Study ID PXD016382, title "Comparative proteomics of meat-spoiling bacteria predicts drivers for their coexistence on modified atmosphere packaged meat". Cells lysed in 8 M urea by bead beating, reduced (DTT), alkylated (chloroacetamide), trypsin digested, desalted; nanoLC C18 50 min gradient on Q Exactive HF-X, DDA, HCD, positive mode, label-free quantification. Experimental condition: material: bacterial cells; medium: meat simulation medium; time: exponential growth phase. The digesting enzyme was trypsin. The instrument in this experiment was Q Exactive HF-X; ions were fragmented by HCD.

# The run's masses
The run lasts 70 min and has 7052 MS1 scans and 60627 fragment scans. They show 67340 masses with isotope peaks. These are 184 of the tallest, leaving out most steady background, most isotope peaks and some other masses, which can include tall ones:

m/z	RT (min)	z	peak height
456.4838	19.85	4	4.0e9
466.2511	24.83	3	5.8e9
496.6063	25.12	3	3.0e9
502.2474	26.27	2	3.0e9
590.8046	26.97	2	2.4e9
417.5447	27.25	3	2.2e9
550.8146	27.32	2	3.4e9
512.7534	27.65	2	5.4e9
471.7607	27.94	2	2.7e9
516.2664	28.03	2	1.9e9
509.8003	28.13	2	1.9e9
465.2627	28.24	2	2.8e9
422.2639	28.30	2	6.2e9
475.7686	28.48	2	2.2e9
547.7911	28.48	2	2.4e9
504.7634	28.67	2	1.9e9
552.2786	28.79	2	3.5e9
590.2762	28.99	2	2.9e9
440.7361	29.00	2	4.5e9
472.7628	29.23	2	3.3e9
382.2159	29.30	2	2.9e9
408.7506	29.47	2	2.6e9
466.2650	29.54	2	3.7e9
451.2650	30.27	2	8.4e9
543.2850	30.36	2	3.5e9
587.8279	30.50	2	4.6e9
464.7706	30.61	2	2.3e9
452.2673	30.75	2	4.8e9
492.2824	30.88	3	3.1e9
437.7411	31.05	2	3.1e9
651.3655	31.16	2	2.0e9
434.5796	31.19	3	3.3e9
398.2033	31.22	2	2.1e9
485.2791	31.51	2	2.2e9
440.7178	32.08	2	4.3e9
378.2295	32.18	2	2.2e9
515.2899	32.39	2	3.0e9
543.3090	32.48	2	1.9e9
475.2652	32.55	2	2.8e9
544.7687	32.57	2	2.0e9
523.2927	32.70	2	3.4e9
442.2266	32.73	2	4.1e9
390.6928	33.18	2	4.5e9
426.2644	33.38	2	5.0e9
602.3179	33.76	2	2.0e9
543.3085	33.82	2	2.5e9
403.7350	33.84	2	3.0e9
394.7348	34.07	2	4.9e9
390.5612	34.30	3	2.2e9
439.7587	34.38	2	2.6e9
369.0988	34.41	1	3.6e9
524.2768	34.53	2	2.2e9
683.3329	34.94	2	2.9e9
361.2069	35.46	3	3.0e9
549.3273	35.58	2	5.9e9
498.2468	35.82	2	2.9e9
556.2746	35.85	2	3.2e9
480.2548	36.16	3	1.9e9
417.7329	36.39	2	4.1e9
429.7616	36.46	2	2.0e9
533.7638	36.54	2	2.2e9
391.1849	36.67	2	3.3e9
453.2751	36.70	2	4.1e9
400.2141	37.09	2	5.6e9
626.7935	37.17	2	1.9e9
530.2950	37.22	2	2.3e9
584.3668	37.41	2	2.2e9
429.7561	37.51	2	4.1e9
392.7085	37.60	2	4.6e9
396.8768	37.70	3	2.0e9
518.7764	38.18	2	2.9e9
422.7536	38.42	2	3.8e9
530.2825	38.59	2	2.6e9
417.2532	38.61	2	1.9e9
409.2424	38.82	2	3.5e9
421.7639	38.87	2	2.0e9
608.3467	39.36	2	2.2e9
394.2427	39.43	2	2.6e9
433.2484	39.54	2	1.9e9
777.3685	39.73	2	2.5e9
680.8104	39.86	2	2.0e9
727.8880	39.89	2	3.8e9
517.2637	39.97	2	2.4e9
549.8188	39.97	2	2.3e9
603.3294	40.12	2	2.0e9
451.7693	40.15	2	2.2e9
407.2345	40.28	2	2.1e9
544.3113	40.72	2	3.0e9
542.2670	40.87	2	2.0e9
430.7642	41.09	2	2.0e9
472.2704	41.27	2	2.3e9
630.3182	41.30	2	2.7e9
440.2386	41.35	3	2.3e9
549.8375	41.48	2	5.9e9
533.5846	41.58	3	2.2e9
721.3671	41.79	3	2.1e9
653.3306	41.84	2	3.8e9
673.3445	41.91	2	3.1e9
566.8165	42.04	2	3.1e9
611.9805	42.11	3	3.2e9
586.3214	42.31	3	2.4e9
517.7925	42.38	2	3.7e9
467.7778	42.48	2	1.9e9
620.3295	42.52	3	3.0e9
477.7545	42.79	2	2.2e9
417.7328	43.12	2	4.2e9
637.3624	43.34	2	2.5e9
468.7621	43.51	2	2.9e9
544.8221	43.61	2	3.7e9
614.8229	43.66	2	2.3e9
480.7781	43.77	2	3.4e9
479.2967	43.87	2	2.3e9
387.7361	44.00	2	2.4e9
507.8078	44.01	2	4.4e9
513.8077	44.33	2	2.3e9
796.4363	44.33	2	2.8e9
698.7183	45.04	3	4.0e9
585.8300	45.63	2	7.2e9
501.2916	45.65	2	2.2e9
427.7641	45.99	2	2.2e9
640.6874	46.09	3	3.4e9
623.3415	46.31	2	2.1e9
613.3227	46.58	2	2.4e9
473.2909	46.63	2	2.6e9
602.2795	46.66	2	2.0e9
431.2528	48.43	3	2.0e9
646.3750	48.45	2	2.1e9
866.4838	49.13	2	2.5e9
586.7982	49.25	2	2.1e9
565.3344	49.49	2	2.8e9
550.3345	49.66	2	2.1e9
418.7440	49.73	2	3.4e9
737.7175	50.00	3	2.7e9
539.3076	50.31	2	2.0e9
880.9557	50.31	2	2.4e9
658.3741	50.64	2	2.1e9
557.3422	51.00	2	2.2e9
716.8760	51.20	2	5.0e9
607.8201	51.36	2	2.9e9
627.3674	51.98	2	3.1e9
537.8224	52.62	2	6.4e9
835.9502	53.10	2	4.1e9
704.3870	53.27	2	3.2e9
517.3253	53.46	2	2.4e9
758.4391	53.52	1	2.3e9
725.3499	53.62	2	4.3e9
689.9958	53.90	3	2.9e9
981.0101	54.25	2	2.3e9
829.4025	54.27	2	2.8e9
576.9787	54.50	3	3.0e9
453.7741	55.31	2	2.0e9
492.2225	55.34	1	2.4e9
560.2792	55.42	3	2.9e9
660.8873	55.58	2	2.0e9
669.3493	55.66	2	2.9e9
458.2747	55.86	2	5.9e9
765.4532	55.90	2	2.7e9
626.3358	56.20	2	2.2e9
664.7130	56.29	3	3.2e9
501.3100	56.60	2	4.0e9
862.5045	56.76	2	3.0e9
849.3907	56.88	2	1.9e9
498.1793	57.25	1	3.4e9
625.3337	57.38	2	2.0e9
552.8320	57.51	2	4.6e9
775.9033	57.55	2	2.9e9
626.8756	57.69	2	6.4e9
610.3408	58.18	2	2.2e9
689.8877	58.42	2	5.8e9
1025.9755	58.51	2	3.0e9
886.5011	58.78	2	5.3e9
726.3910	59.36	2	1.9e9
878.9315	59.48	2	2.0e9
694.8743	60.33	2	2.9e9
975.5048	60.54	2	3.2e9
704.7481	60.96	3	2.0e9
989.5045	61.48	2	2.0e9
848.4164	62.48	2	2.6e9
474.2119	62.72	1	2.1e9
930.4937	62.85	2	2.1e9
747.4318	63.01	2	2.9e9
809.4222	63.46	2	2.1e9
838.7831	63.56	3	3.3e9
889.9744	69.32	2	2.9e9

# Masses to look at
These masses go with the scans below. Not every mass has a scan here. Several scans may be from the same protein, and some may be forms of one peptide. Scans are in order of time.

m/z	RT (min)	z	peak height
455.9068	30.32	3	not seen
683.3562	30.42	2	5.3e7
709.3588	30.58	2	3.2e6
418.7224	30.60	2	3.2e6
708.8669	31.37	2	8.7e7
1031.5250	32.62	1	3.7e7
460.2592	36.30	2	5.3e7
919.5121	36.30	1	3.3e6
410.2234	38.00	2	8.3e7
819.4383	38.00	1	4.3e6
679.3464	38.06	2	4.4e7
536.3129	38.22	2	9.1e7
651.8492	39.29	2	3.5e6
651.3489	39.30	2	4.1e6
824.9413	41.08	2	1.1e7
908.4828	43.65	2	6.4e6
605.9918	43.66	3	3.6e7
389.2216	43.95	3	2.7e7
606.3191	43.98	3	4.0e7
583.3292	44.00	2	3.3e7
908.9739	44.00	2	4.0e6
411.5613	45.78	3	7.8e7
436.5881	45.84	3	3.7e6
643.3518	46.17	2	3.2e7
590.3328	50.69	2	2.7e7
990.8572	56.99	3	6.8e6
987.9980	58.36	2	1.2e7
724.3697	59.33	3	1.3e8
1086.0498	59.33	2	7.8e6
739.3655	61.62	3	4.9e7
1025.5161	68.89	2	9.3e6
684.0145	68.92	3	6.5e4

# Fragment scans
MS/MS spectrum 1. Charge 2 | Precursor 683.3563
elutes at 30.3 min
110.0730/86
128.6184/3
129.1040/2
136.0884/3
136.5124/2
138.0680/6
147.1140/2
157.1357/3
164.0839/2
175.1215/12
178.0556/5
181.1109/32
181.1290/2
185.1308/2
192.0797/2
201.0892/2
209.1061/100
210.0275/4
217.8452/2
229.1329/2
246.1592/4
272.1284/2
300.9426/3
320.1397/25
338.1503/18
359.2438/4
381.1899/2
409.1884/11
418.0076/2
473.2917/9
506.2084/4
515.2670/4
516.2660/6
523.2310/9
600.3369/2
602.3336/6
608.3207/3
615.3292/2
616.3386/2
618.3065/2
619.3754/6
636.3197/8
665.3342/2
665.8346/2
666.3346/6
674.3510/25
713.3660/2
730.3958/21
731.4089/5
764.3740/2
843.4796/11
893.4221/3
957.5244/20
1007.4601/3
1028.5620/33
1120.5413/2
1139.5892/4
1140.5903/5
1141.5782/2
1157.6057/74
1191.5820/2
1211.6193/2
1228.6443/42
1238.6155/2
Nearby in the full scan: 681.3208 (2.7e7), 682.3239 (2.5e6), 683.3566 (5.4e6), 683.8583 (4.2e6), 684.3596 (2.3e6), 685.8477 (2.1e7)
Suggested sequence: HAEANIQENIAR (0.99)
From: Peptide chain release factor 2 (prfB, A0AB35G0A0)
Fragment assignments: 110.0730 immonium H | 157.1357 int IA-CO | 175.1215 y1 | 181.1109 a2 | 185.1308 int IA | 201.0892 int AE | 209.1061 b2 | 229.1329 y2-NH3 | 246.1592 y2 | 272.1284 int AEA | 320.1397 b3-H2O | 338.1503 b3 | 359.2438 y3 | 381.1899 a4 | 409.1884 b4 | 473.2917 y4 | 506.2084 b5-NH3 | 523.2310 b5 | 602.3336 y5 | 608.3207 a6 | 618.3065 b6-H2O | 636.3197 b6 | 674.3510 p-H2O++ | 713.3660 y6-NH3 | 730.3958 y6 | 764.3740 b7 | 843.4796 y7 | 893.4221 b8 | 957.5244 y8 | 1007.4601 b9 | 1028.5620 y9 | 1139.5892 y10-H2O | 1140.5903 y10-H2O isotope | 1157.6057 y10 | 1191.5820 b11 | 1211.6193 y11-NH3 | 1228.6443 y11

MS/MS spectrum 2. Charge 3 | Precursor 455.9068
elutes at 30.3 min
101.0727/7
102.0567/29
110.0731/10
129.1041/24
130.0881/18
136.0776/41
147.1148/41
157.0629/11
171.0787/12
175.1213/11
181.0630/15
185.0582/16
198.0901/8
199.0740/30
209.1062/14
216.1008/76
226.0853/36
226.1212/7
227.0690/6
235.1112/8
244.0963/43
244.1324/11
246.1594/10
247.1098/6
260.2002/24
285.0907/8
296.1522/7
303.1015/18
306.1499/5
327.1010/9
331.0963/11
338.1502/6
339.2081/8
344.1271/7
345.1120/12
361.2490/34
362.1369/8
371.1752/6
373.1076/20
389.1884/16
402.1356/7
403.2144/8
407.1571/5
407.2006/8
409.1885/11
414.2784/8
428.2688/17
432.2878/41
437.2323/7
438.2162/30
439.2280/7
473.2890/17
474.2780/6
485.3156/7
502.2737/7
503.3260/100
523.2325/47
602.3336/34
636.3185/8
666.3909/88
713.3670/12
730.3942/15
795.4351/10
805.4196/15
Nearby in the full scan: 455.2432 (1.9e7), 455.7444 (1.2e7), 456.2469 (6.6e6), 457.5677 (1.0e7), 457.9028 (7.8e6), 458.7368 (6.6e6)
The same neutral mass as scan 1, at another charge and at about the same time. Shared peaks include that scan's b4, b5, b6, y1, y2, y4, y5 and y6.
Suggested sequence: HAEANIQENIAR (0.99)
From: Peptide chain release factor 2 (prfB, A0AB35G0A0)
Fragment assignments: 101.0727 immonium Q | 102.0567 immonium E | 110.0731 immonium H | 175.1213 y1 | 209.1062 b2 | 246.1594 y2 | 338.1502 b3 | 409.1885 b4 | 473.2890 y4 | 523.2325 b5 | 602.3336 y5 | 636.3185 b6 | 713.3670 y6-NH3 | 730.3942 y6
Likely also present: NEYAATIK (2+, m/z 455.24): 147.1148 y1 | 244.0963 b2 | 260.2002 y2 | 361.2490 y3 | 432.2878 y4 | 503.3260 y5 | 666.3909 y6 | 795.4351 y7

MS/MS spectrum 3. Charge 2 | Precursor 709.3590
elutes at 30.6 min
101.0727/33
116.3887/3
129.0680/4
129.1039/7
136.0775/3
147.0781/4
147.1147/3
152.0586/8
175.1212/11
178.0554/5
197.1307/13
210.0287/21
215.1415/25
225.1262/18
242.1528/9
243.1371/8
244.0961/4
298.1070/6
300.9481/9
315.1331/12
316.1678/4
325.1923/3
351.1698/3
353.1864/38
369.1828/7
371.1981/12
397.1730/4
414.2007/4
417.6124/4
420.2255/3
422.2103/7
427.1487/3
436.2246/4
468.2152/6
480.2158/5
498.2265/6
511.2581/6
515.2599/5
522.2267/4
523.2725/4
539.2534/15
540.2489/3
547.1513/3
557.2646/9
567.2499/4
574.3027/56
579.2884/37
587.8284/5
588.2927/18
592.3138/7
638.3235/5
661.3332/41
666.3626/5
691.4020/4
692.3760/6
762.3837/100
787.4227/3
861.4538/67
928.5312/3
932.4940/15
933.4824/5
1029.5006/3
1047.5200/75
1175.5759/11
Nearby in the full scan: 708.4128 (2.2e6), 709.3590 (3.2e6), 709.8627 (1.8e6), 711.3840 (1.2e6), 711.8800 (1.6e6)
Suggested sequence: ELQN[Deamidated]AVTSPGGSTR (0.99)
From: Pyrroline-5-carboxylate reductase (proC, A0AB35G121)
Fragment assignments: 101.0727 immonium Q | 175.1212 y1 | 215.1415 a2 | 225.1262 b2-H2O | 242.1528 int LQ | 243.1371 b2 | 244.0961 int QN[Deamidated] | 315.1331 int QN[Deamidated]A | 353.1864 b3-H2O | 371.1981 b3 | 414.2007 int QN[Deamidated]AV | 420.2255 y4 | 468.2152 b4-H2O | 515.2599 y11-H2O++ | 539.2534 b5-H2O | 557.2646 b5 | 574.3027 y6 | 579.2884 y12-H2O++ | 588.2927 y12++ | 638.3235 b6-H2O | 661.3332 y7 | 762.3837 y8 | 861.4538 y9 | 932.4940 y10 | 1029.5006 y11-H2O | 1047.5200 y11 | 1175.5759 y12

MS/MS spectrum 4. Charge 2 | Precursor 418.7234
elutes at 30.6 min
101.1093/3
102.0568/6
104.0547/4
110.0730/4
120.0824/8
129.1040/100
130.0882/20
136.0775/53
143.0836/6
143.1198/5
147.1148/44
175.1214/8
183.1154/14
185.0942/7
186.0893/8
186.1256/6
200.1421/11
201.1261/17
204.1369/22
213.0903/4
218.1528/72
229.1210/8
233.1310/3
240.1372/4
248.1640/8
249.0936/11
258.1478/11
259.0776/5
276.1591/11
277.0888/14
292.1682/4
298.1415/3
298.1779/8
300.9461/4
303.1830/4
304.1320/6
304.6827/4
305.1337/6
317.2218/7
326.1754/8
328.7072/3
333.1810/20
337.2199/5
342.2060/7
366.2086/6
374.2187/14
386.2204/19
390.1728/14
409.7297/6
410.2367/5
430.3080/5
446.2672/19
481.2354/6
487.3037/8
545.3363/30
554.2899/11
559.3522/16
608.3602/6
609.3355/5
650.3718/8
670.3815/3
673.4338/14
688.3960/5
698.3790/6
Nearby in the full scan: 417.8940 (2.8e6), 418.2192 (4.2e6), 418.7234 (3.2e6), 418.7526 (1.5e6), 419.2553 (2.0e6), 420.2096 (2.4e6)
Suggested sequence: M[Oxidation]EIIDAK with an M+1 precursor (0.99)
From: Peptide chain release factor 2 (prfB, A0AB35G0A0)
Fragment assignments: 101.1093 immonium K | 102.0568 immonium E | 104.0547 immonium M | 129.1040 y1-H2O | 130.0882 y1-NH3 | 147.1148 y1 | 200.1421 y2-H2O | 201.1261 y2-NH3 | 213.0903 b2-CH4SO | 218.1528 y2 | 249.0936 a2 | 259.0776 b2-H2O | 277.0888 b2 | 326.1754 b3-CH4SO | 333.1810 y3 | 342.2060 int IID | 386.2204 p-CH4SO++ | 390.1728 b3 | 446.2672 y4 | 554.2899 b5-CH4SO | 559.3522 y5 | 670.3815 y6-H2O | 688.3960 y6

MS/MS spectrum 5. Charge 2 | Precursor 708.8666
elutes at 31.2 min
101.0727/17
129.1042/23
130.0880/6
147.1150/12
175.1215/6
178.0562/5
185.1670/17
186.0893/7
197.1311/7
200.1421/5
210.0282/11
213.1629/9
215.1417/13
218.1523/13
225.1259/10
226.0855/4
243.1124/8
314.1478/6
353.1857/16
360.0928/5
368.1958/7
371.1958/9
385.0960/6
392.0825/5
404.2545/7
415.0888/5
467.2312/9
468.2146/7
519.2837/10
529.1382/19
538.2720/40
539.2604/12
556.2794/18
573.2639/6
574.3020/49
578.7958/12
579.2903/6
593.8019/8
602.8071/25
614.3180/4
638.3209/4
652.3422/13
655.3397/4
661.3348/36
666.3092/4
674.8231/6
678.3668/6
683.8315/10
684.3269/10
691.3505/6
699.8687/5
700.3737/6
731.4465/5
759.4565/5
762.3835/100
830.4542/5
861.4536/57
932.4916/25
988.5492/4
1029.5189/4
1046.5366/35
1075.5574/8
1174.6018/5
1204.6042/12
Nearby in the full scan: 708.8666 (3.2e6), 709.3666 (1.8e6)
Relative to scan 3, this peptide measures about 0.98 Da lighter. The peaks in common include scan 3's b3, y1, y6, y7, y8, y9 and y10. Moved by the same mass: scan 3's b5 to 556.2794, y11 to 1046.5366, y12 to 1174.6018.
Suggested sequence: ELQNAVTSPGGSTR (0.99)
From: Pyrroline-5-carboxylate reductase (proC, A0AB35G121)
Fragment assignments: 101.0727 immonium Q | 175.1215 y1 | 186.0893 int NA | 215.1417 a2 | 225.1259 b2-H2O | 243.1124 int QN | 314.1478 int QNA | 353.1857 b3-H2O | 371.1958 b3 | 467.2312 b4-H2O | 468.2146 b4-NH3 | 538.2720 b5-H2O | 556.2794 b5 | 574.3020 y6 | 578.7958 y12-H2O++ | 579.2903 y12-NH3++ | 638.3209 b6-NH3 | 661.3348 y7 | 762.3835 y8 | 861.4536 y9 | 932.4916 y10 | 1029.5189 y11-NH3 | 1046.5366 y11 | 1174.6018 y12

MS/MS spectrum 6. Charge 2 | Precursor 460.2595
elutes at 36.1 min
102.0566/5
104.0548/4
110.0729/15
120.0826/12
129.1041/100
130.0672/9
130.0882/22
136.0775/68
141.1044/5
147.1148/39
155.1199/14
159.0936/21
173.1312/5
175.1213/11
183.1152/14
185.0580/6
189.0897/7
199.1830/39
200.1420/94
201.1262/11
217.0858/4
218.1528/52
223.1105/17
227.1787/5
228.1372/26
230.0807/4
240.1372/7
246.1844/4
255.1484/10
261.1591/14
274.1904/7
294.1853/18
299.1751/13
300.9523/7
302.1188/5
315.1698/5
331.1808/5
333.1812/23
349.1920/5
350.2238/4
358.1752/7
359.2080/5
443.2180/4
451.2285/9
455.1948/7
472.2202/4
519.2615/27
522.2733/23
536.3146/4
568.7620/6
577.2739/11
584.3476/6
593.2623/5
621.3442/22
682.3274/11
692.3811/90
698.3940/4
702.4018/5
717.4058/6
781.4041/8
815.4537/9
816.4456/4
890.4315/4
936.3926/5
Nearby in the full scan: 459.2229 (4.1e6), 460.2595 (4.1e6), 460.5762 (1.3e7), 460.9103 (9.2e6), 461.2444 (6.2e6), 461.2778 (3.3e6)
Suggested sequence: NIAVYSPR (0.98)
From: Pyrroline-5-carboxylate reductase (proC, A0AB35G121)
Fragment assignments: 136.0775 immonium Y | 175.1213 y1 | 200.1420 a2 | 228.1372 b2 | 255.1484 y2-NH3 | 299.1751 b3 | 359.2080 y3 | 522.2733 y4 | 621.3442 y5 | 692.3811 y6
Likely also present: LIKNDNYWDAK (3+, m/z 460.58): 147.1148 y1 | 218.1528 y2 | 227.1787 b2 | 333.1812 y3 | 519.2615 y4 | 584.3476 b5 | 682.3274 y5 | 698.3940 b6

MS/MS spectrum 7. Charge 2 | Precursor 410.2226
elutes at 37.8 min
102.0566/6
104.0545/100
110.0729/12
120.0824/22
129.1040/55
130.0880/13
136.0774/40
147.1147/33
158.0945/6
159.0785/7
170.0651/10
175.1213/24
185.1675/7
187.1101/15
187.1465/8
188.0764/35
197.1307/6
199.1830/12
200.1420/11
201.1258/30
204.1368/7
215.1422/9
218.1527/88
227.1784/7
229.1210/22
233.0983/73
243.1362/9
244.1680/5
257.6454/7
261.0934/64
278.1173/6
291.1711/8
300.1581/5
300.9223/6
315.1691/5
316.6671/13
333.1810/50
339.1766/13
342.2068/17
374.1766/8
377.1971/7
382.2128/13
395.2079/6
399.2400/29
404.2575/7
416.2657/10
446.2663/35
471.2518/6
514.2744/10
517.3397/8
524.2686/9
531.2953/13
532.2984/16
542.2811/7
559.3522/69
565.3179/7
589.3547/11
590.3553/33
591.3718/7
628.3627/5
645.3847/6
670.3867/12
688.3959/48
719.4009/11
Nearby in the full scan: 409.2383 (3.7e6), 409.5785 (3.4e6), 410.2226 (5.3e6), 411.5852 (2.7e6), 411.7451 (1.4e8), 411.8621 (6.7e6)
Suggested sequence: MEIIDAK (0.95)
From: Peptide chain release factor 2 (prfB, A0AB35G0A0)
Fragment assignments: 102.0566 immonium E | 104.0545 immonium M | 129.1040 y1-H2O | 130.0880 y1-NH3 | 147.1147 y1 | 199.1830 int II-CO | 200.1420 y2-H2O | 201.1258 y2-NH3 | 215.1422 int EI-CO | 218.1527 y2 | 227.1784 int II | 229.1210 int ID | 233.0983 a2 | 243.1362 int EI | 261.0934 b2 | 300.1581 int IDA | 315.1691 y3-H2O | 333.1810 y3 | 342.2068 int IID | 374.1766 b3 | 446.2663 y4 | 471.2518 int EIID | 559.3522 y5 | 670.3867 y6-H2O | 688.3959 y6

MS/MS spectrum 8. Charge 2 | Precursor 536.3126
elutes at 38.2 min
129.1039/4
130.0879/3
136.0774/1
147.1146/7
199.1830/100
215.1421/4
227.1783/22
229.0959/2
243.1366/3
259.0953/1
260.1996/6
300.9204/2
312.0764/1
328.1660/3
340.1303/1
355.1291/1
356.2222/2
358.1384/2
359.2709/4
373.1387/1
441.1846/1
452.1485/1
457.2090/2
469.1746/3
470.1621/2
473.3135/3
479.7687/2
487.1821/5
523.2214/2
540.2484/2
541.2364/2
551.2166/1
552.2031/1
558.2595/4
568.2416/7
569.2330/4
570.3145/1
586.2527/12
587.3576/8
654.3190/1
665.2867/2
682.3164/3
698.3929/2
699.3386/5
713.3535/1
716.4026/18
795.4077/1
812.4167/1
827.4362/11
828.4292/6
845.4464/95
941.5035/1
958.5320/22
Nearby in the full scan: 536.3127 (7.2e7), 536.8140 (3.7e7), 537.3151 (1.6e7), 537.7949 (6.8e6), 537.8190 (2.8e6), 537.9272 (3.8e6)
Suggested sequence: IIEENNVLK (0.99)
From: Peptide chain release factor 2 (prfB, A0AB35G0A0)
Fragment assignments: 129.1039 y1-H2O | 130.0879 y1-NH3 | 147.1146 y1 | 199.1830 a2 | 215.1421 int IE-CO | 227.1783 b2 | 229.0959 int NN | 243.1366 int IE | 259.0953 int EE | 260.1996 y2 | 328.1660 int NNV | 340.1303 int ENN-H2O | 355.1291 int EEN-H2O | 356.2222 b3 | 358.1384 int ENN | 359.2709 y3 | 373.1387 int EEN | 457.2090 int ENNV | 473.3135 y4 | 479.7687 y8++ | 487.1821 int EENN | 587.3576 y5 | 698.3929 y6-H2O | 713.3535 b6 | 716.4026 y6 | 812.4167 b7 | 827.4362 y7-H2O | 845.4464 y7 | 941.5035 y8-NH3 | 958.5320 y8

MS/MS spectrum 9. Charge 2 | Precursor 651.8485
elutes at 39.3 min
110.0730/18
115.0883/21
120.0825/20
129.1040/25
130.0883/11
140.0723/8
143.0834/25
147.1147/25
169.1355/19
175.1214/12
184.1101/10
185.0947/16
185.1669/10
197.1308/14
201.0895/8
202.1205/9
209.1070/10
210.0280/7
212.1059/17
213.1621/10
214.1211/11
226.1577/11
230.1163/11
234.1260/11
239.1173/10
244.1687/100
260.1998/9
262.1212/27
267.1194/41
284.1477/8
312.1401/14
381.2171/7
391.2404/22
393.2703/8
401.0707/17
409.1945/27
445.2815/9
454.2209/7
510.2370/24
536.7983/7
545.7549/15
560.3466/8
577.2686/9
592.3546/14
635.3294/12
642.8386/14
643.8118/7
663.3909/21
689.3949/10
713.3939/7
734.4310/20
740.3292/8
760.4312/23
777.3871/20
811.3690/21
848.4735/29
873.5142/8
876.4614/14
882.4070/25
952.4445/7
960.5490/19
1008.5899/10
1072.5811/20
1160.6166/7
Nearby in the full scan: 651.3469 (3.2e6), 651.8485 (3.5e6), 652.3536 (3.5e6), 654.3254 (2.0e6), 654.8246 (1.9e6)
Suggested sequence: QTPVVSIEGM[Oxidation]PK with an M+1 precursor (0.99)
From: Glutaredoxin-like protein NrdH (nrdH, A0AB35G066)
Fragment assignments: 129.1040 y1-H2O | 130.0883 y1-NH3 | 147.1147 y1 | 202.1205 a2 | 212.1059 b2-H2O | 226.1577 y2-H2O | 230.1163 b2 | 244.1687 y2 | 536.7983 y10++ | 577.2686 y5 | 642.8386 p-NH3++ | 713.3939 y7-CH4SO | 777.3871 y7 | 876.4614 y8 | 1008.5899 y10-CH4SO | 1072.5811 y10

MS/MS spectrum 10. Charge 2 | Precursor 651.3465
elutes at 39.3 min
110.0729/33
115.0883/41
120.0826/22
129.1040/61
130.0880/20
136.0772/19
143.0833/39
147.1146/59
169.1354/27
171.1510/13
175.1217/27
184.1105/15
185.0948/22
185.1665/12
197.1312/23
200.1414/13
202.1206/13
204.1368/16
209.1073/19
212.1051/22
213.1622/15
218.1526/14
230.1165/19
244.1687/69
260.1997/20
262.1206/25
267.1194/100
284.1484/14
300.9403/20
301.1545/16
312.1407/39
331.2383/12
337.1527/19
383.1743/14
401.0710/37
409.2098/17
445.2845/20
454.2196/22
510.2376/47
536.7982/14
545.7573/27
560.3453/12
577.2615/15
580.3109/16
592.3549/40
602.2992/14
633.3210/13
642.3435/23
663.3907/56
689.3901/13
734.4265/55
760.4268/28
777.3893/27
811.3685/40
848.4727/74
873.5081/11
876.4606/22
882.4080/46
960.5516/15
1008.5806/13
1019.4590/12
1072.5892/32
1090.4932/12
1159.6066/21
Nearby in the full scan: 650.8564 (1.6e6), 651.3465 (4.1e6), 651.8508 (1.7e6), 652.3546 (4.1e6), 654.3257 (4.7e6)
Suggested sequence: QTPVVSIEGM[Oxidation]PK (0.90)
From: Glutaredoxin-like protein NrdH (nrdH, A0AB35G066)
Fragment assignments: 129.1040 y1-H2O | 130.0880 y1-NH3 | 147.1146 y1 | 202.1206 a2 | 212.1051 b2-H2O | 230.1165 b2 | 244.1687 y2 | 409.2098 b4-NH3 | 536.7982 y10++ | 642.3435 p-H2O++ | 777.3893 y7 | 876.4606 y8 | 1008.5806 y10-CH4SO | 1072.5892 y10
Likely also present: AAAESLAEAQTLK (2+, m/z 651.86): 143.0833 b2 | 260.1997 y2 | 560.3453 y5 | 689.3901 y6 | 760.4268 y7 | 960.5516 y9

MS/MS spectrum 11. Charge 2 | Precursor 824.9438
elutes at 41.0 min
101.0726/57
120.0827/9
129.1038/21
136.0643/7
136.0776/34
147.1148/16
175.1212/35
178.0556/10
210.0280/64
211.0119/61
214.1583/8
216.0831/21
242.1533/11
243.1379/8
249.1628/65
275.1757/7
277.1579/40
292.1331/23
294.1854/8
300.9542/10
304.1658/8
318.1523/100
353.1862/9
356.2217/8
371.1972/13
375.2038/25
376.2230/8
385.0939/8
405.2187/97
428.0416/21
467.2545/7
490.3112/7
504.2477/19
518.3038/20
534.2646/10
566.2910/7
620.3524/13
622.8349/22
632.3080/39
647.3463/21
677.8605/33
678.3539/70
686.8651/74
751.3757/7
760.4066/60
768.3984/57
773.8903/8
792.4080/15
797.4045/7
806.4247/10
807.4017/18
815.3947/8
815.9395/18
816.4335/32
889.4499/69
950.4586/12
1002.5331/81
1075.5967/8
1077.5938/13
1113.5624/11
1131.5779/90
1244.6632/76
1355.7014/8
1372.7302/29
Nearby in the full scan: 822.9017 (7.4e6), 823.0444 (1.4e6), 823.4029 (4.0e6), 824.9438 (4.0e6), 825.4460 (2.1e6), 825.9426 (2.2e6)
Suggested sequence: LYQLELEKQEAER (0.99)
From: Peptide chain release factor 2 (prfB, A0AB35G0A0)
Fragment assignments: 101.0726 immonium Q | 136.0776 immonium Y | 175.1212 y1 | 214.1583 int QL-CO | 242.1533 int QL | 243.1379 int LE | 249.1628 a2 | 277.1579 b2 | 292.1331 int YQ | 304.1658 y2 | 353.1862 int QLE-H2O | 356.2217 int LEL | 371.1972 int QLE | 375.2038 y3 | 405.2187 b3 | 490.3112 a4 | 504.2477 y4 | 518.3038 b4 | 534.2646 int YQLE | 566.2910 y9++ | 622.8349 y10++ | 632.3080 y5 | 647.3463 b5 | 677.8605 y11-H2O++ | 678.3539 y11-NH3++ | 686.8651 y11++ | 760.4066 y6 | 768.3984 y12++ | 815.9395 p-H2O++ | 816.4335 p-NH3++ | 889.4499 y7 | 1002.5331 y8 | 1113.5624 y9-H2O | 1131.5779 y9 | 1244.6632 y10 | 1355.7014 y11-NH3 | 1372.7302 y11

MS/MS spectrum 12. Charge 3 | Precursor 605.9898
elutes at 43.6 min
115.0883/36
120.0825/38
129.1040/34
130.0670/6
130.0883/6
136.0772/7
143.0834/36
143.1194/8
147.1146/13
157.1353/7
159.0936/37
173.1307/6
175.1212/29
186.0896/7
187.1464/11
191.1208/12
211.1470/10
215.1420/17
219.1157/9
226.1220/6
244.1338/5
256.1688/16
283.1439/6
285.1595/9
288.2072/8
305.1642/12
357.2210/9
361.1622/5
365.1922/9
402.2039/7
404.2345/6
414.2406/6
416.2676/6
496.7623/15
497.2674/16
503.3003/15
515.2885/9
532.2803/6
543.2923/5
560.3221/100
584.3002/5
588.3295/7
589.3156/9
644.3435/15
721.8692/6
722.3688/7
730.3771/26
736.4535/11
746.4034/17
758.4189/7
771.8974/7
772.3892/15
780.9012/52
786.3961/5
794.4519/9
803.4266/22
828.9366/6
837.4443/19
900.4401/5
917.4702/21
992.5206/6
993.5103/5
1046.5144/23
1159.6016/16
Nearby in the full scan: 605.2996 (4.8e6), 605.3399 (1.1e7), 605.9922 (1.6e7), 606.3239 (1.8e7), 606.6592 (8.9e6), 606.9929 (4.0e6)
Suggested sequence: AALTGDKLENGWGSQIR (0.99)
From: Peptide chain release factor 2 (prfB, A0AB35G0A0)
Fragment assignments: 115.0883 a2 | 143.0834 b2 | 159.0936 immonium W | 175.1212 y1 | 187.1464 int LT-CO | 215.1420 int LT | 244.1338 int DK | 256.1688 b3 | 288.2072 y2 | 357.2210 b4 | 365.1922 y6-NH3++ | 402.2039 int TGDK | 414.2406 b5 | 416.2676 y3 | 503.3003 y4 | 543.2923 y5-NH3 | 560.3221 y5 | 721.8692 y13-NH3++ | 722.3688 y13-NH3++ isotope | 730.3771 y13++ | 746.4034 y6 | 771.8974 y14-H2O++ | 772.3892 y14-NH3++ | 780.9012 y14++ | 786.3961 y7-NH3 | 803.4266 y7 | 828.9366 y15-NH3++ | 837.4443 y15++ | 900.4401 y8-NH3 | 917.4702 y8 | 1046.5144 y9 | 1159.6016 y10

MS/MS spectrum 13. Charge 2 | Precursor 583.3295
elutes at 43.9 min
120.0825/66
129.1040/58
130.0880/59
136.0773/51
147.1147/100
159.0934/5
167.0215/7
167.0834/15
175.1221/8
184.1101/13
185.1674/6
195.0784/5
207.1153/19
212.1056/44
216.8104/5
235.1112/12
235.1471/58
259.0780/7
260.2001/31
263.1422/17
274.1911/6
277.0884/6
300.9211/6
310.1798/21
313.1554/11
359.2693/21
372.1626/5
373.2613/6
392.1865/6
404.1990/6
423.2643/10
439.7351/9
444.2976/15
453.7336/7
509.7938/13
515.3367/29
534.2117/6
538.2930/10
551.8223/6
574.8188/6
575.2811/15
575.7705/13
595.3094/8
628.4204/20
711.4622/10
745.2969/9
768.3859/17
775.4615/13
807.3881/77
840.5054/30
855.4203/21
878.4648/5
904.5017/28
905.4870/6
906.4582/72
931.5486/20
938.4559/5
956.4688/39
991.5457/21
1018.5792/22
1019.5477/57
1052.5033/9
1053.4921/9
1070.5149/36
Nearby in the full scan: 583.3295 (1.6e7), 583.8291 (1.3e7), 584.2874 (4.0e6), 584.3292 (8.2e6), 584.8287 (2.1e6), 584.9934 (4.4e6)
Suggested sequence: FSGFRPDVLK (0.99)
From: Glutaredoxin-like protein NrdH (nrdH, A0AB35G066)
Fragment assignments: 120.0825 immonium F | 129.1040 y1-H2O | 130.0880 y1-NH3 | 147.1147 y1 | 207.1153 a2 | 235.1112 b2 | 260.2001 y2 | 359.2693 y3 | 404.1990 b7++ | 453.7336 b8++ | 509.7938 y9++ | 574.8188 p-NH3++ | 595.3094 b5 | 807.3881 b7 | 878.4648 a8 | 906.4582 b8 | 931.5486 y8 | 991.5457 a9 | 1018.5792 y9 | 1019.5477 b9
Likely also present: YVEM[Oxidation]IAAVVR (2+, m/z 583.82): 175.1221 y1 | 263.1422 b2 | 274.1911 y2 | 373.2613 y3 | 392.1865 b3 | 444.2976 y4 | 515.3367 y5 | 628.4204 y6 | 775.4615 y7 | 904.5017 y8

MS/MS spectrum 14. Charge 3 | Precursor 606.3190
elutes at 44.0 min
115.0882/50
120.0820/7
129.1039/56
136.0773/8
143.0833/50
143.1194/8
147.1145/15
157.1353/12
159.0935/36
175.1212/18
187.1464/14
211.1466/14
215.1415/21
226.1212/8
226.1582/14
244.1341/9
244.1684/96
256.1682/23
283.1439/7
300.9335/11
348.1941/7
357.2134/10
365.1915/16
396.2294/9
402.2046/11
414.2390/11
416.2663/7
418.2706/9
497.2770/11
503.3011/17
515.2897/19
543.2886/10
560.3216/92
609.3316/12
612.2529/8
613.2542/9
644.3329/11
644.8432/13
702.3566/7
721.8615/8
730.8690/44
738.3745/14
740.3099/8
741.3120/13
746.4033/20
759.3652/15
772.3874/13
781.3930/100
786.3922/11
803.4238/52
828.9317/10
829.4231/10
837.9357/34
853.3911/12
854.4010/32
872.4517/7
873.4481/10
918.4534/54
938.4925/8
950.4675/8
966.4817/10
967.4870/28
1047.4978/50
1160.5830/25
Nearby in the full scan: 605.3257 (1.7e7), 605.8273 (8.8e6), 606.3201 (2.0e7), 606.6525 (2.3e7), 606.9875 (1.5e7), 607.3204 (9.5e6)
Relative to scan 12, this peptide measures about 0.99 Da heavier. Shared peaks include scan 12's b4, b5, y1, y3, y4, y5, y6 and y7. Moved by the same mass, divided by the ion's charge: scan 12's y8 to 918.4534, y9 to 1047.4978, y10 to 1160.5830, y13++ to 730.8690, y14++ to 781.3930.
Suggested sequence: AALTGDKLEN[Deamidated]GWGSQIR (0.99)
From: Peptide chain release factor 2 (prfB, A0AB35G0A0)
Fragment assignments: 115.0882 a2 | 143.0833 b2 | 159.0935 immonium W | 175.1212 y1 | 187.1464 int LT-CO | 215.1415 int LT | 244.1341 int DK | 256.1682 b3 | 357.2134 b4 | 365.1915 y6-NH3++ | 396.2294 b5-H2O | 402.2046 int TGDK | 414.2390 b5 | 416.2663 y3 | 503.3011 y4 | 560.3216 y5 | 644.8432 y11++ | 702.3566 y12++ | 721.8615 y13-H2O++ | 730.8690 y13++ | 746.4033 y6 | 772.3874 y14-H2O++ | 781.3930 y14++ | 786.3922 y7-NH3 | 803.4238 y7 | 828.9317 y15-H2O++ | 829.4231 y15-NH3++ | 837.9357 y15++ | 873.4481 y16++ | 918.4534 y8 | 1047.4978 y9 | 1160.5830 y10

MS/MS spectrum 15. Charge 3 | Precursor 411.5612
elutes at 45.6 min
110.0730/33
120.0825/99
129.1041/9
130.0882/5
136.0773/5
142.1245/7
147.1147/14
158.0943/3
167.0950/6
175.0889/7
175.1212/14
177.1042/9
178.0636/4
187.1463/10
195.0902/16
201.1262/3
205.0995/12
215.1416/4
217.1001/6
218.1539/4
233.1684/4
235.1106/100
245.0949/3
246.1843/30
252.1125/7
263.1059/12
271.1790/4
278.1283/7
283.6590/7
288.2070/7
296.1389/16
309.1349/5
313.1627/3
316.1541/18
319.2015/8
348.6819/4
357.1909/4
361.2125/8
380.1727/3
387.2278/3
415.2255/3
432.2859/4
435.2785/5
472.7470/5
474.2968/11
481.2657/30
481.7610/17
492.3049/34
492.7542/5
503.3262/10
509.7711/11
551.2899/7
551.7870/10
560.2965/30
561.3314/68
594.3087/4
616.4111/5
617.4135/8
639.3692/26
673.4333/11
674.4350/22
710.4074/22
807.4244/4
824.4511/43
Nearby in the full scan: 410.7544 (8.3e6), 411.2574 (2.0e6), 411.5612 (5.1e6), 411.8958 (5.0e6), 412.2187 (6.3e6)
Suggested sequence: ITGHNAFGFLR (0.99)
From: Peptide chain release factor 2 (prfB, A0AB35G0A0)
Fragment assignments: 110.0730 immonium H | 120.0825 immonium F | 158.0943 y1-NH3 | 175.1212 y1 | 187.1463 a2 | 215.1416 b2 | 271.1790 y2-NH3 | 278.1283 int TGH-H2O | 288.2070 y2 | 296.1389 int TGH | 309.1349 int GHN | 380.1727 int GHNA | 435.2785 y3 | 472.7470 y8-NH3++ | 509.7711 y9++ | 551.2899 y10-H2O++ | 551.7870 y10-NH3++ | 560.2965 y10++ | 594.3087 b6 | 639.3692 y5 | 710.4074 y6 | 807.4244 y7-NH3 | 824.4511 y7
Likely also present: FGLAITAK (2+, m/z 410.76): 147.1147 y1 | 205.0995 b2 | 218.1539 y2 | 319.2015 y3 | 432.2859 y4 | 503.3262 y5 | 616.4111 y6 | 673.4333 y7

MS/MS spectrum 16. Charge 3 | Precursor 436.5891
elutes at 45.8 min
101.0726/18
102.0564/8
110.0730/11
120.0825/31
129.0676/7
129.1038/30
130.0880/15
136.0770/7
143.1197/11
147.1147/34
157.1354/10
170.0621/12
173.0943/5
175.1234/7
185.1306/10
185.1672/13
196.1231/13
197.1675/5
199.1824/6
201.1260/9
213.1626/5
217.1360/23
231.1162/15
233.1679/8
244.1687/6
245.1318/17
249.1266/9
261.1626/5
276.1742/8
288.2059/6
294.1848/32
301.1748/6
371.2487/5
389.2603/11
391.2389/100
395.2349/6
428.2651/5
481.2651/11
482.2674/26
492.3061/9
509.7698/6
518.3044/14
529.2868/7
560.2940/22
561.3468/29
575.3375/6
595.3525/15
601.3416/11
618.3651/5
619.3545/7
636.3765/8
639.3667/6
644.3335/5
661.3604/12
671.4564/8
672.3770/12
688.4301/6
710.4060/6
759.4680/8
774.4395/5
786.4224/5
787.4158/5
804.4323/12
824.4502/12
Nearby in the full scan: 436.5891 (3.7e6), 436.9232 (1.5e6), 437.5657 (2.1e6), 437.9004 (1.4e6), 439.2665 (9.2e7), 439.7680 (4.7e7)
Suggested sequence: KFLETQGIPFK (0.99)
From: Glutaredoxin-like protein NrdH (nrdH, A0AB35G066)
Fragment assignments: 101.0726 immonium Q | 102.0564 immonium E | 120.0825 immonium F | 129.1038 y1-H2O | 130.0880 y1-NH3 | 147.1147 y1 | 196.1231 y3++ | 217.1360 int PF-CO | 233.1679 int FL-CO | 245.1318 int PF | 261.1626 int FL | 276.1742 b2 | 294.1848 y2 | 301.1748 b5-H2O++ | 371.2487 b3-H2O | 389.2603 b3 | 391.2389 y3 | 518.3044 b4 | 561.3468 y5 | 601.3416 b5-H2O | 619.3545 b5 | 672.3770 y6-NH3 | 786.4224 b7-H2O | 787.4158 b7-NH3 | 804.4323 b7

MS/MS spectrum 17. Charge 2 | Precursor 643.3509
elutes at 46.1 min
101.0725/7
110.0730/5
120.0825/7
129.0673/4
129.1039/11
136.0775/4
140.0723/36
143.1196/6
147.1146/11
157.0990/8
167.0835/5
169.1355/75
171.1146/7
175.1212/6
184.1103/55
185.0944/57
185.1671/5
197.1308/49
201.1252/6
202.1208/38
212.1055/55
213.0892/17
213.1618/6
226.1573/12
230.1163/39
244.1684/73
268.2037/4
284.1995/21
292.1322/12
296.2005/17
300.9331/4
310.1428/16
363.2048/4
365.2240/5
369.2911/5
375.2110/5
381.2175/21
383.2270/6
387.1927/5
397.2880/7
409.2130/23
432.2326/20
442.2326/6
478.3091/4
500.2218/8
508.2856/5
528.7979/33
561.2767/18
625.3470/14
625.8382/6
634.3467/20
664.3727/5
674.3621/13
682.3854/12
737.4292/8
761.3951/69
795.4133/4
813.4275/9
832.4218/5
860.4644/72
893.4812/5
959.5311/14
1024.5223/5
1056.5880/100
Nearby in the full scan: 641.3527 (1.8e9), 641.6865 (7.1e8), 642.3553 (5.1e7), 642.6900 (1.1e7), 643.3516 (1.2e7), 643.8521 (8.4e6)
Against scan 10, the neutral mass is about 15.99 Da lighter. The peaks in common include scan 10's b2, y1 and y2. Shifted by that mass, divided by the ion's charge: that scan's y7 to 761.3951, y8 to 860.4644, y10 to 1056.5880, y10++ to 528.7979.
Suggested sequence: QTPVVSIEGMPK (0.99)
From: Glutaredoxin-like protein NrdH (nrdH, A0AB35G066)
Fragment assignments: 101.0725 a1 | 129.1039 y1-H2O | 147.1146 y1 | 169.1355 int PV-CO | 197.1308 int PV | 201.1252 int SI | 202.1208 a2 | 212.1055 b2-H2O | 213.0892 b2-NH3 | 226.1573 y2-H2O | 230.1163 b2 | 244.1684 y2 | 296.2005 int PVV | 310.1428 b3-NH3 | 375.2110 y3 | 387.1927 int SIEG | 409.2130 b4-NH3 | 432.2326 y4 | 508.2856 b5-NH3 | 528.7979 y10++ | 561.2767 y5 | 634.3467 p-H2O++ | 674.3621 y6 | 761.3951 y7 | 860.4644 y8 | 893.4812 b9-H2O | 959.5311 y9 | 1024.5223 b10-H2O | 1056.5880 y10

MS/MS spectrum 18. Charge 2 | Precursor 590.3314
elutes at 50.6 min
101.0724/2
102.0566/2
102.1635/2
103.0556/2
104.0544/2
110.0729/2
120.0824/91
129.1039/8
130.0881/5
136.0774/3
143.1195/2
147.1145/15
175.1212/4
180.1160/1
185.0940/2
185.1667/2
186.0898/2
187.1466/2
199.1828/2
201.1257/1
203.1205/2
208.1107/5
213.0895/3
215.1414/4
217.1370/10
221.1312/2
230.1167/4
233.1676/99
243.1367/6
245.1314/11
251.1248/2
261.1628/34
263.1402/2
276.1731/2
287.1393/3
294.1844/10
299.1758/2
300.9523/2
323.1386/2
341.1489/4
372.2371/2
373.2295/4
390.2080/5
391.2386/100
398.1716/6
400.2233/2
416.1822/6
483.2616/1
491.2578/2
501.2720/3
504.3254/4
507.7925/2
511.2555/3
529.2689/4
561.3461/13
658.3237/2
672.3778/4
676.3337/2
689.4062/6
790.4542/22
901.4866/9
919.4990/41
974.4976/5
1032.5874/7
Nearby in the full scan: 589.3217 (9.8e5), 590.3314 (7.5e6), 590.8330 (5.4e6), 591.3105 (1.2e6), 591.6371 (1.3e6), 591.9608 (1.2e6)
Relative to scan 16, this peptide measures about 128.10 Da lighter. Shared peaks include scan 16's y1, y2, y3 and y5. Moved by the same mass: scan 16's b3 to 261.1628 (b2 here), b4 to 390.2080 (b3 here), b5 to 491.2578 (b4 here), b7 to 676.3337 (b6 here).
Suggested sequence: FLETQGIPFK (0.99)
From: Glutaredoxin-like protein NrdH (nrdH, A0AB35G066)
Fragment assignments: 101.0724 immonium Q | 102.0566 immonium E | 120.0824 immonium F | 129.1039 y1-H2O | 130.0881 y1-NH3 | 147.1145 y1 | 186.0898 int QG | 215.1414 int LE-CO | 217.1370 int PF-CO | 230.1167 int TQ | 233.1676 a2 | 243.1367 int LE | 245.1314 int PF | 261.1628 b2 | 276.1731 y2-H2O | 287.1393 int TQG | 294.1844 y2 | 299.1758 int QGI | 373.2295 y3-H2O | 390.2080 b3 | 391.2386 y3 | 400.2233 int TQGI | 416.1822 int ETQG | 491.2578 b4 | 504.3254 y4 | 507.7925 y9-H2O++ | 561.3461 y5 | 658.3237 b6-H2O | 672.3778 y6-NH3 | 676.3337 b6 | 689.4062 y6 | 790.4542 y7 | 901.4866 y8-H2O | 919.4990 y8 | 1032.5874 y9

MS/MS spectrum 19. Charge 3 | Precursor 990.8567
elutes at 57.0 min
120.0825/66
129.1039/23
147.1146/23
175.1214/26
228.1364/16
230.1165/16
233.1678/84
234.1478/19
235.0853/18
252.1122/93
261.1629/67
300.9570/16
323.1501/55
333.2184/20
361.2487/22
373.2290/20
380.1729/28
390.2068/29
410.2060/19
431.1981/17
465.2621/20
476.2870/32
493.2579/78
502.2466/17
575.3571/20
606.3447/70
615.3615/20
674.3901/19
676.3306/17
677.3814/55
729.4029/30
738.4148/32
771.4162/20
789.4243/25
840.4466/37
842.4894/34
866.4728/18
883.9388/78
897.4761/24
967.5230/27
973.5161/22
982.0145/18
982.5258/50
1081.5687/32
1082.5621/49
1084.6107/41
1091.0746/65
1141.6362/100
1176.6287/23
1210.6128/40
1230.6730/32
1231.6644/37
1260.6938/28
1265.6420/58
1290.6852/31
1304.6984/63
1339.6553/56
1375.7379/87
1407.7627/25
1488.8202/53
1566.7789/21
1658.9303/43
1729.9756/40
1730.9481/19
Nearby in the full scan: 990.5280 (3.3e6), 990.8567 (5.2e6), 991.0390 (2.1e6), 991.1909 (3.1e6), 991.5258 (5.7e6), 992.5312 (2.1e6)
Suggested sequence: FLETQGIPFKEINIEENTQYVDTLK with an M+1 precursor (0.99)
From: Glutaredoxin-like protein NrdH (nrdH, A0AB35G066)
Fragment assignments: 120.0825 immonium F | 129.1039 y1-H2O | 147.1146 y1 | 233.1678 a2 | 261.1629 b2 | 361.2487 y3 | 373.2290 int PFK | 390.2068 b3 | 615.3615 int PFKEI | 729.4029 int PFKEIN | 738.4148 y6 | 771.4162 b7-H2O | 789.4243 b7 | 840.4466 y14++ | 866.4728 y7 | 967.5230 y8 | 1081.5687 y9 | 1082.5621 y18-NH3++ | 1091.0746 y18++ | 1210.6128 y10 | 1290.6852 b11 | 1339.6553 y11 | 1566.7789 y13

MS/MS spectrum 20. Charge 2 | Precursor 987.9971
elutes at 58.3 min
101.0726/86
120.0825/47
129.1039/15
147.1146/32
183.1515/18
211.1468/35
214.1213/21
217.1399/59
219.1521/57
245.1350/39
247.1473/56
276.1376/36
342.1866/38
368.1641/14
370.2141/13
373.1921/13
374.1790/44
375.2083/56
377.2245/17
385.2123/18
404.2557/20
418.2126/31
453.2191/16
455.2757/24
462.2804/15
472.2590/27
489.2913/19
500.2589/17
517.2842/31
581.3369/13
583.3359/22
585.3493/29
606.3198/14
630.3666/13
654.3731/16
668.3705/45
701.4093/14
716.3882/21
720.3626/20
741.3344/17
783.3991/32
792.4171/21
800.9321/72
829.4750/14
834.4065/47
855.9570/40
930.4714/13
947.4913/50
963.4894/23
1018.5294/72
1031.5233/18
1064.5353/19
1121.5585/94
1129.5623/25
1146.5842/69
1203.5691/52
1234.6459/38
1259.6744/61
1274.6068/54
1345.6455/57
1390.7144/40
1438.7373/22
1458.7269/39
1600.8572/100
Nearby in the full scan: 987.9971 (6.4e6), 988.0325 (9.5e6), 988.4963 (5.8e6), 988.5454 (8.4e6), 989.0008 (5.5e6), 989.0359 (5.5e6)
Suggested sequence: MIEYGFIGTGNMAQAMIK (0.90)
From: Pyrroline-5-carboxylate reductase (proC, A0AB35G121)
Fragment assignments: 101.0726 immonium Q | 120.0825 immonium F | 129.1039 y1-H2O | 147.1146 y1 | 217.1399 a2 | 245.1350 b2 | 368.1641 int YGF | 374.1790 b3 | 462.2804 y4 | 741.3344 b6 | 792.4171 y7 | 963.4894 y9 | 1064.5353 y10 | 1121.5585 y11 | 1234.6459 y12 | 1438.7373 y14
Likely also present: VFQPLMLQALNNSDSAVK (2+, m/z 988.03): 247.1473 b2 | 375.2083 b3 | 404.2557 y4 | 472.2590 b4 | 585.3493 b5 | 606.3198 y6 | 716.3882 b6 | 720.3626 y7 | 829.4750 b7 | 834.4065 y8 | 947.4913 y9 | 1018.5294 y10 | 1146.5842 y11 | 1259.6744 y12 | 1390.7144 y13 | 1600.8572 y15

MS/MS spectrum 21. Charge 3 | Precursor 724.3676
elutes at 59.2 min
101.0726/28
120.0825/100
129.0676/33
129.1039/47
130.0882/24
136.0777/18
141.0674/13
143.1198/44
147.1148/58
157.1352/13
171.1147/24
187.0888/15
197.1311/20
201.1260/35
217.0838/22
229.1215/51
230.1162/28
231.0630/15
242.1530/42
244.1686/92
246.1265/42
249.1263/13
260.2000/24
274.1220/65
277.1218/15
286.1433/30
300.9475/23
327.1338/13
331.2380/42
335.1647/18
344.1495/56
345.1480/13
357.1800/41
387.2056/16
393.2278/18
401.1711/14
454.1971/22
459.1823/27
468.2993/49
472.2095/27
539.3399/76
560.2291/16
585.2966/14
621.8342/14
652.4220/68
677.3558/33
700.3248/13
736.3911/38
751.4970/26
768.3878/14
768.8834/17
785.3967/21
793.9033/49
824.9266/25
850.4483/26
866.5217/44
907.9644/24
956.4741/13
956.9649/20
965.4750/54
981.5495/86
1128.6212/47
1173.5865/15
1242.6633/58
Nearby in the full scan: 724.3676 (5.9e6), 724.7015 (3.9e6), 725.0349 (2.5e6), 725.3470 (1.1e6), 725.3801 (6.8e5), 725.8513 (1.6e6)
Suggested sequence: AGLDDLDTQNFDDVIAHAIK (0.99)
From: Pyrroline-5-carboxylate reductase (proC, A0AB35G121)
Fragment assignments: 101.0726 a2 | 120.0825 immonium F | 129.0676 b2 | 129.1039 y1-H2O | 130.0882 y1-NH3 | 143.1198 int GL-CO | 147.1148 y1 | 171.1147 int GL | 201.1260 int LD-CO | 217.0838 int DT | 229.1215 int LD | 230.1162 int TQ | 231.0630 int DD | 242.1530 b3 | 260.2000 y2 | 286.1433 int GLD | 327.1338 int DTQ-H2O | 331.2380 y3 | 344.1495 int LDD | 345.1480 int DTQ | 357.1800 b4 | 393.2278 int IAHA | 401.1711 int GLDD | 454.1971 b5-H2O | 468.2993 y4 | 472.2095 b5 | 539.3399 y5 | 585.2966 b6 | 621.8342 y11++ | 652.4220 y6 | 677.3558 y12-NH3++ | 700.3248 b7 | 736.3911 y13++ | 751.4970 y7 | 785.3967 y14-NH3++ | 793.9033 y14++ | 850.4483 y15++ | 866.5217 y8 | 907.9644 y16++ | 956.4741 y17-H2O++ | 956.9649 y17-NH3++ | 965.4750 y17++ | 981.5495 y9 | 1128.6212 y10 | 1242.6633 y11

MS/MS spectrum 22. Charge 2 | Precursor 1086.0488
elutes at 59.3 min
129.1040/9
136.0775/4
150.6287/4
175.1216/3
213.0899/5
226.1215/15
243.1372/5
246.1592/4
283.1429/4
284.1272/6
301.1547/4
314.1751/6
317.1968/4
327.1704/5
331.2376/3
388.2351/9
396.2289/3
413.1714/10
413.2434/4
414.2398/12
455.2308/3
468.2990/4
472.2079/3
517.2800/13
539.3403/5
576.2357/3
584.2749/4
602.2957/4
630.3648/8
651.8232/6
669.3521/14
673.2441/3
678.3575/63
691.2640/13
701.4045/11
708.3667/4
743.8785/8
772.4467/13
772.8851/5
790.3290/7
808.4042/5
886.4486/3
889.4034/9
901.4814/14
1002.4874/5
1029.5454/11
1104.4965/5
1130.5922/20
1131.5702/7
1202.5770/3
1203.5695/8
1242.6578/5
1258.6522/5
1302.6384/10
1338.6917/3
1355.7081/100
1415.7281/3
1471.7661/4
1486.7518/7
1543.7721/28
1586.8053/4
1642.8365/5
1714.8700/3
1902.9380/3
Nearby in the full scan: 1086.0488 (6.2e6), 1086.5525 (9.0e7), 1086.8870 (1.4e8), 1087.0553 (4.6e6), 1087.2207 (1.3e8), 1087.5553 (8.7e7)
The same neutral mass as scan 21, in a different charge state and at about the same time. Shared peaks include that scan's b5, y3, y4, y5 and y11.
Suggested sequence: AGLDDLDTQNFDDVIAHAIK (0.90)
From: Pyrroline-5-carboxylate reductase (proC, A0AB35G121)
Fragment assignments: 129.1040 y1-H2O | 331.2376 y3 | 468.2990 y4 | 472.2079 b5 | 539.3403 y5 | 1242.6578 y11 | 1471.7661 y13 | 1586.8053 y14
Likely also present: GDKIPDAEYDVVIEAVGMPQTQEAAIEAAAR (3+, m/z 1086.55): 175.1216 y1 | 246.1592 y2 | 301.1547 b3 | 317.1968 y3 | 388.2351 y4 | 414.2398 b4 | 517.2800 y5 | 630.3648 y6 | 701.4045 y7 | 901.4814 y9 | 1029.5454 y10 | 1104.4965 b10 | 1130.5922 y11 | 1203.5695 b11 | 1258.6522 y12 | 1302.6384 b12 | 1355.7081 y13 | 1415.7281 b13 | 1486.7518 y14 | 1543.7721 y15 | 1642.8365 y16 | 1714.8700 b16 | 1902.9380 b18

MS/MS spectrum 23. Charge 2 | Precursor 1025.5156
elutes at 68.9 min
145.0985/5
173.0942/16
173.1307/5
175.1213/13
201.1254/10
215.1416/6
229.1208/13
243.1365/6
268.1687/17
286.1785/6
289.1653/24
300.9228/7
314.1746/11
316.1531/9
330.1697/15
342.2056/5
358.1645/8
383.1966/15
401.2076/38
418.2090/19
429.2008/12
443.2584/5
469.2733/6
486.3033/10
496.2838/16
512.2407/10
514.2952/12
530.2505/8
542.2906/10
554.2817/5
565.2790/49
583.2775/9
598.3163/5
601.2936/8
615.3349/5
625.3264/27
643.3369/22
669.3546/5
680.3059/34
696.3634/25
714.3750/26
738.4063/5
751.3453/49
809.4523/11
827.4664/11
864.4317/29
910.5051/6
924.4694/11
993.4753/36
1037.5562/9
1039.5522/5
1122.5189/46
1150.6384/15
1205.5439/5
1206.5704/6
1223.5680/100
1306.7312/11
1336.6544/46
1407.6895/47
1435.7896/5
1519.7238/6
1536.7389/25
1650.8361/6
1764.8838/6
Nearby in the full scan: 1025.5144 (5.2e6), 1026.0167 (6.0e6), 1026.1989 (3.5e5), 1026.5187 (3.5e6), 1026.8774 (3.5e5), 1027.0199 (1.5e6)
Suggested sequence: ATLDLEALTEEIADFENR (0.99)
From: Peptide chain release factor 2 (prfB, A0AB35G0A0)
Fragment assignments: 145.0985 a2 | 173.0942 b2 | 175.1213 y1 | 215.1416 int TL | 229.1208 int LD | 243.1365 int LE | 268.1687 b3-H2O | 286.1785 b3 | 289.1653 y2 | 314.1746 int LEA | 330.1697 int TLD | 342.2056 int LDL | 358.1645 int DLE | 383.1966 b4-H2O | 401.2076 b4 | 418.2090 y3 | 429.2008 int DLEA | 443.2584 int TLDL | 496.2838 b5-H2O | 514.2952 b5 | 565.2790 y4 | 625.3264 b6-H2O | 643.3369 b6 | 680.3059 y5 | 696.3634 b7-H2O | 714.3750 b7 | 751.3453 y6 | 809.4523 b8-H2O | 827.4664 b8 | 864.4317 y7 | 910.5051 b9-H2O | 993.4753 y8 | 1039.5522 b10-H2O | 1122.5189 y9 | 1223.5680 y10 | 1336.6544 y11 | 1407.6895 y12 | 1536.7389 y13
Likely also present: TVDLDAEGVILTFDMAAIR (2+, m/z 1025.55): 201.1254 b2 | 316.1531 b3 | 924.4694 y8 | 1037.5562 y9 | 1150.6384 y10 | 1306.7312 y12

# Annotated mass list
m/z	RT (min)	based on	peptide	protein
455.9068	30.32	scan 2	HAEANIQENIAR	prfB
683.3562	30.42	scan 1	HAEANIQENIAR	prfB
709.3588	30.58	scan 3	ELQN[Deamidated]AVTSPGGSTR	proC
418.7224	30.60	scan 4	M[Oxidation]EIIDAK with an M+1 precursor	prfB
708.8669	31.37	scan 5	ELQNAVTSPGGSTR	proC
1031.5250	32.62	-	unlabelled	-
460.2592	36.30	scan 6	NIAVYSPR	proC
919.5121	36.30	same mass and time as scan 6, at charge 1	NIAVYSPR	proC
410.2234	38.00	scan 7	MEIIDAK	prfB
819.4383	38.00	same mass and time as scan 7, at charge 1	MEIIDAK	prfB
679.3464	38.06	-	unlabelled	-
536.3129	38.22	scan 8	IIEENNVLK	prfB
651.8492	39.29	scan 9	QTPVVSIEGM[Oxidation]PK with an M+1 precursor	nrdH
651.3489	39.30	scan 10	QTPVVSIEGM[Oxidation]PK	nrdH
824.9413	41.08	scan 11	LYQLELEKQEAER	prfB
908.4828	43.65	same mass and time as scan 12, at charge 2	AALTGDKLENGWGSQIR	prfB
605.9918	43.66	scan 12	AALTGDKLENGWGSQIR	prfB
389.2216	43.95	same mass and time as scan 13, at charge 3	FSGFRPDVLK	nrdH
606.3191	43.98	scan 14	AALTGDKLEN[Deamidated]GWGSQIR	prfB
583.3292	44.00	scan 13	FSGFRPDVLK	nrdH
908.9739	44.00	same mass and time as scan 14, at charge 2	AALTGDKLEN[Deamidated]GWGSQIR	prfB
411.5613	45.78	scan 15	ITGHNAFGFLR	prfB
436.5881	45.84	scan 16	KFLETQGIPFK	nrdH
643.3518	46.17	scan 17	QTPVVSIEGMPK	nrdH
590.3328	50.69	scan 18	FLETQGIPFK	nrdH
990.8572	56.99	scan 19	FLETQGIPFKEINIEENTQYVDTLK with an M+1 precursor	nrdH
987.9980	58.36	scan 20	MIEYGFIGTGNMAQAMIK	proC
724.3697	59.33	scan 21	AGLDDLDTQNFDDVIAHAIK	proC
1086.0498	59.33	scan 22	AGLDDLDTQNFDDVIAHAIK	proC
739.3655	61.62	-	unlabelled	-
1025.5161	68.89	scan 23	ATLDLEALTEEIADFENR	prfB
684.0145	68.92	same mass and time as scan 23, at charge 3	ATLDLEALTEEIADFENR	prfB

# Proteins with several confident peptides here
- Scans 1, 2, 4, 7, 8, 11, 12, 14, 15 and 23: 7 peptides of Peptide chain release factor 2 (prfB, A0AB35G0A0). These scans cover residues 1-19, 22-39, 55-63, 183-193 and 295-324 of its 372 residues.
- Scans 3, 5, 6, 20, 21 and 22: 4 peptides of Pyrroline-5-carboxylate reductase (proC, A0AB35G121). These scans cover residues 1-18, 29-36 and 214-247 of its 255 residues.
- Scans 9, 10, 13, 16, 17, 18 and 19: 5 peptides of Glutaredoxin-like protein NrdH (nrdH, A0AB35G066). These scans cover residues 20-45 and 51-72 of its 76 residues.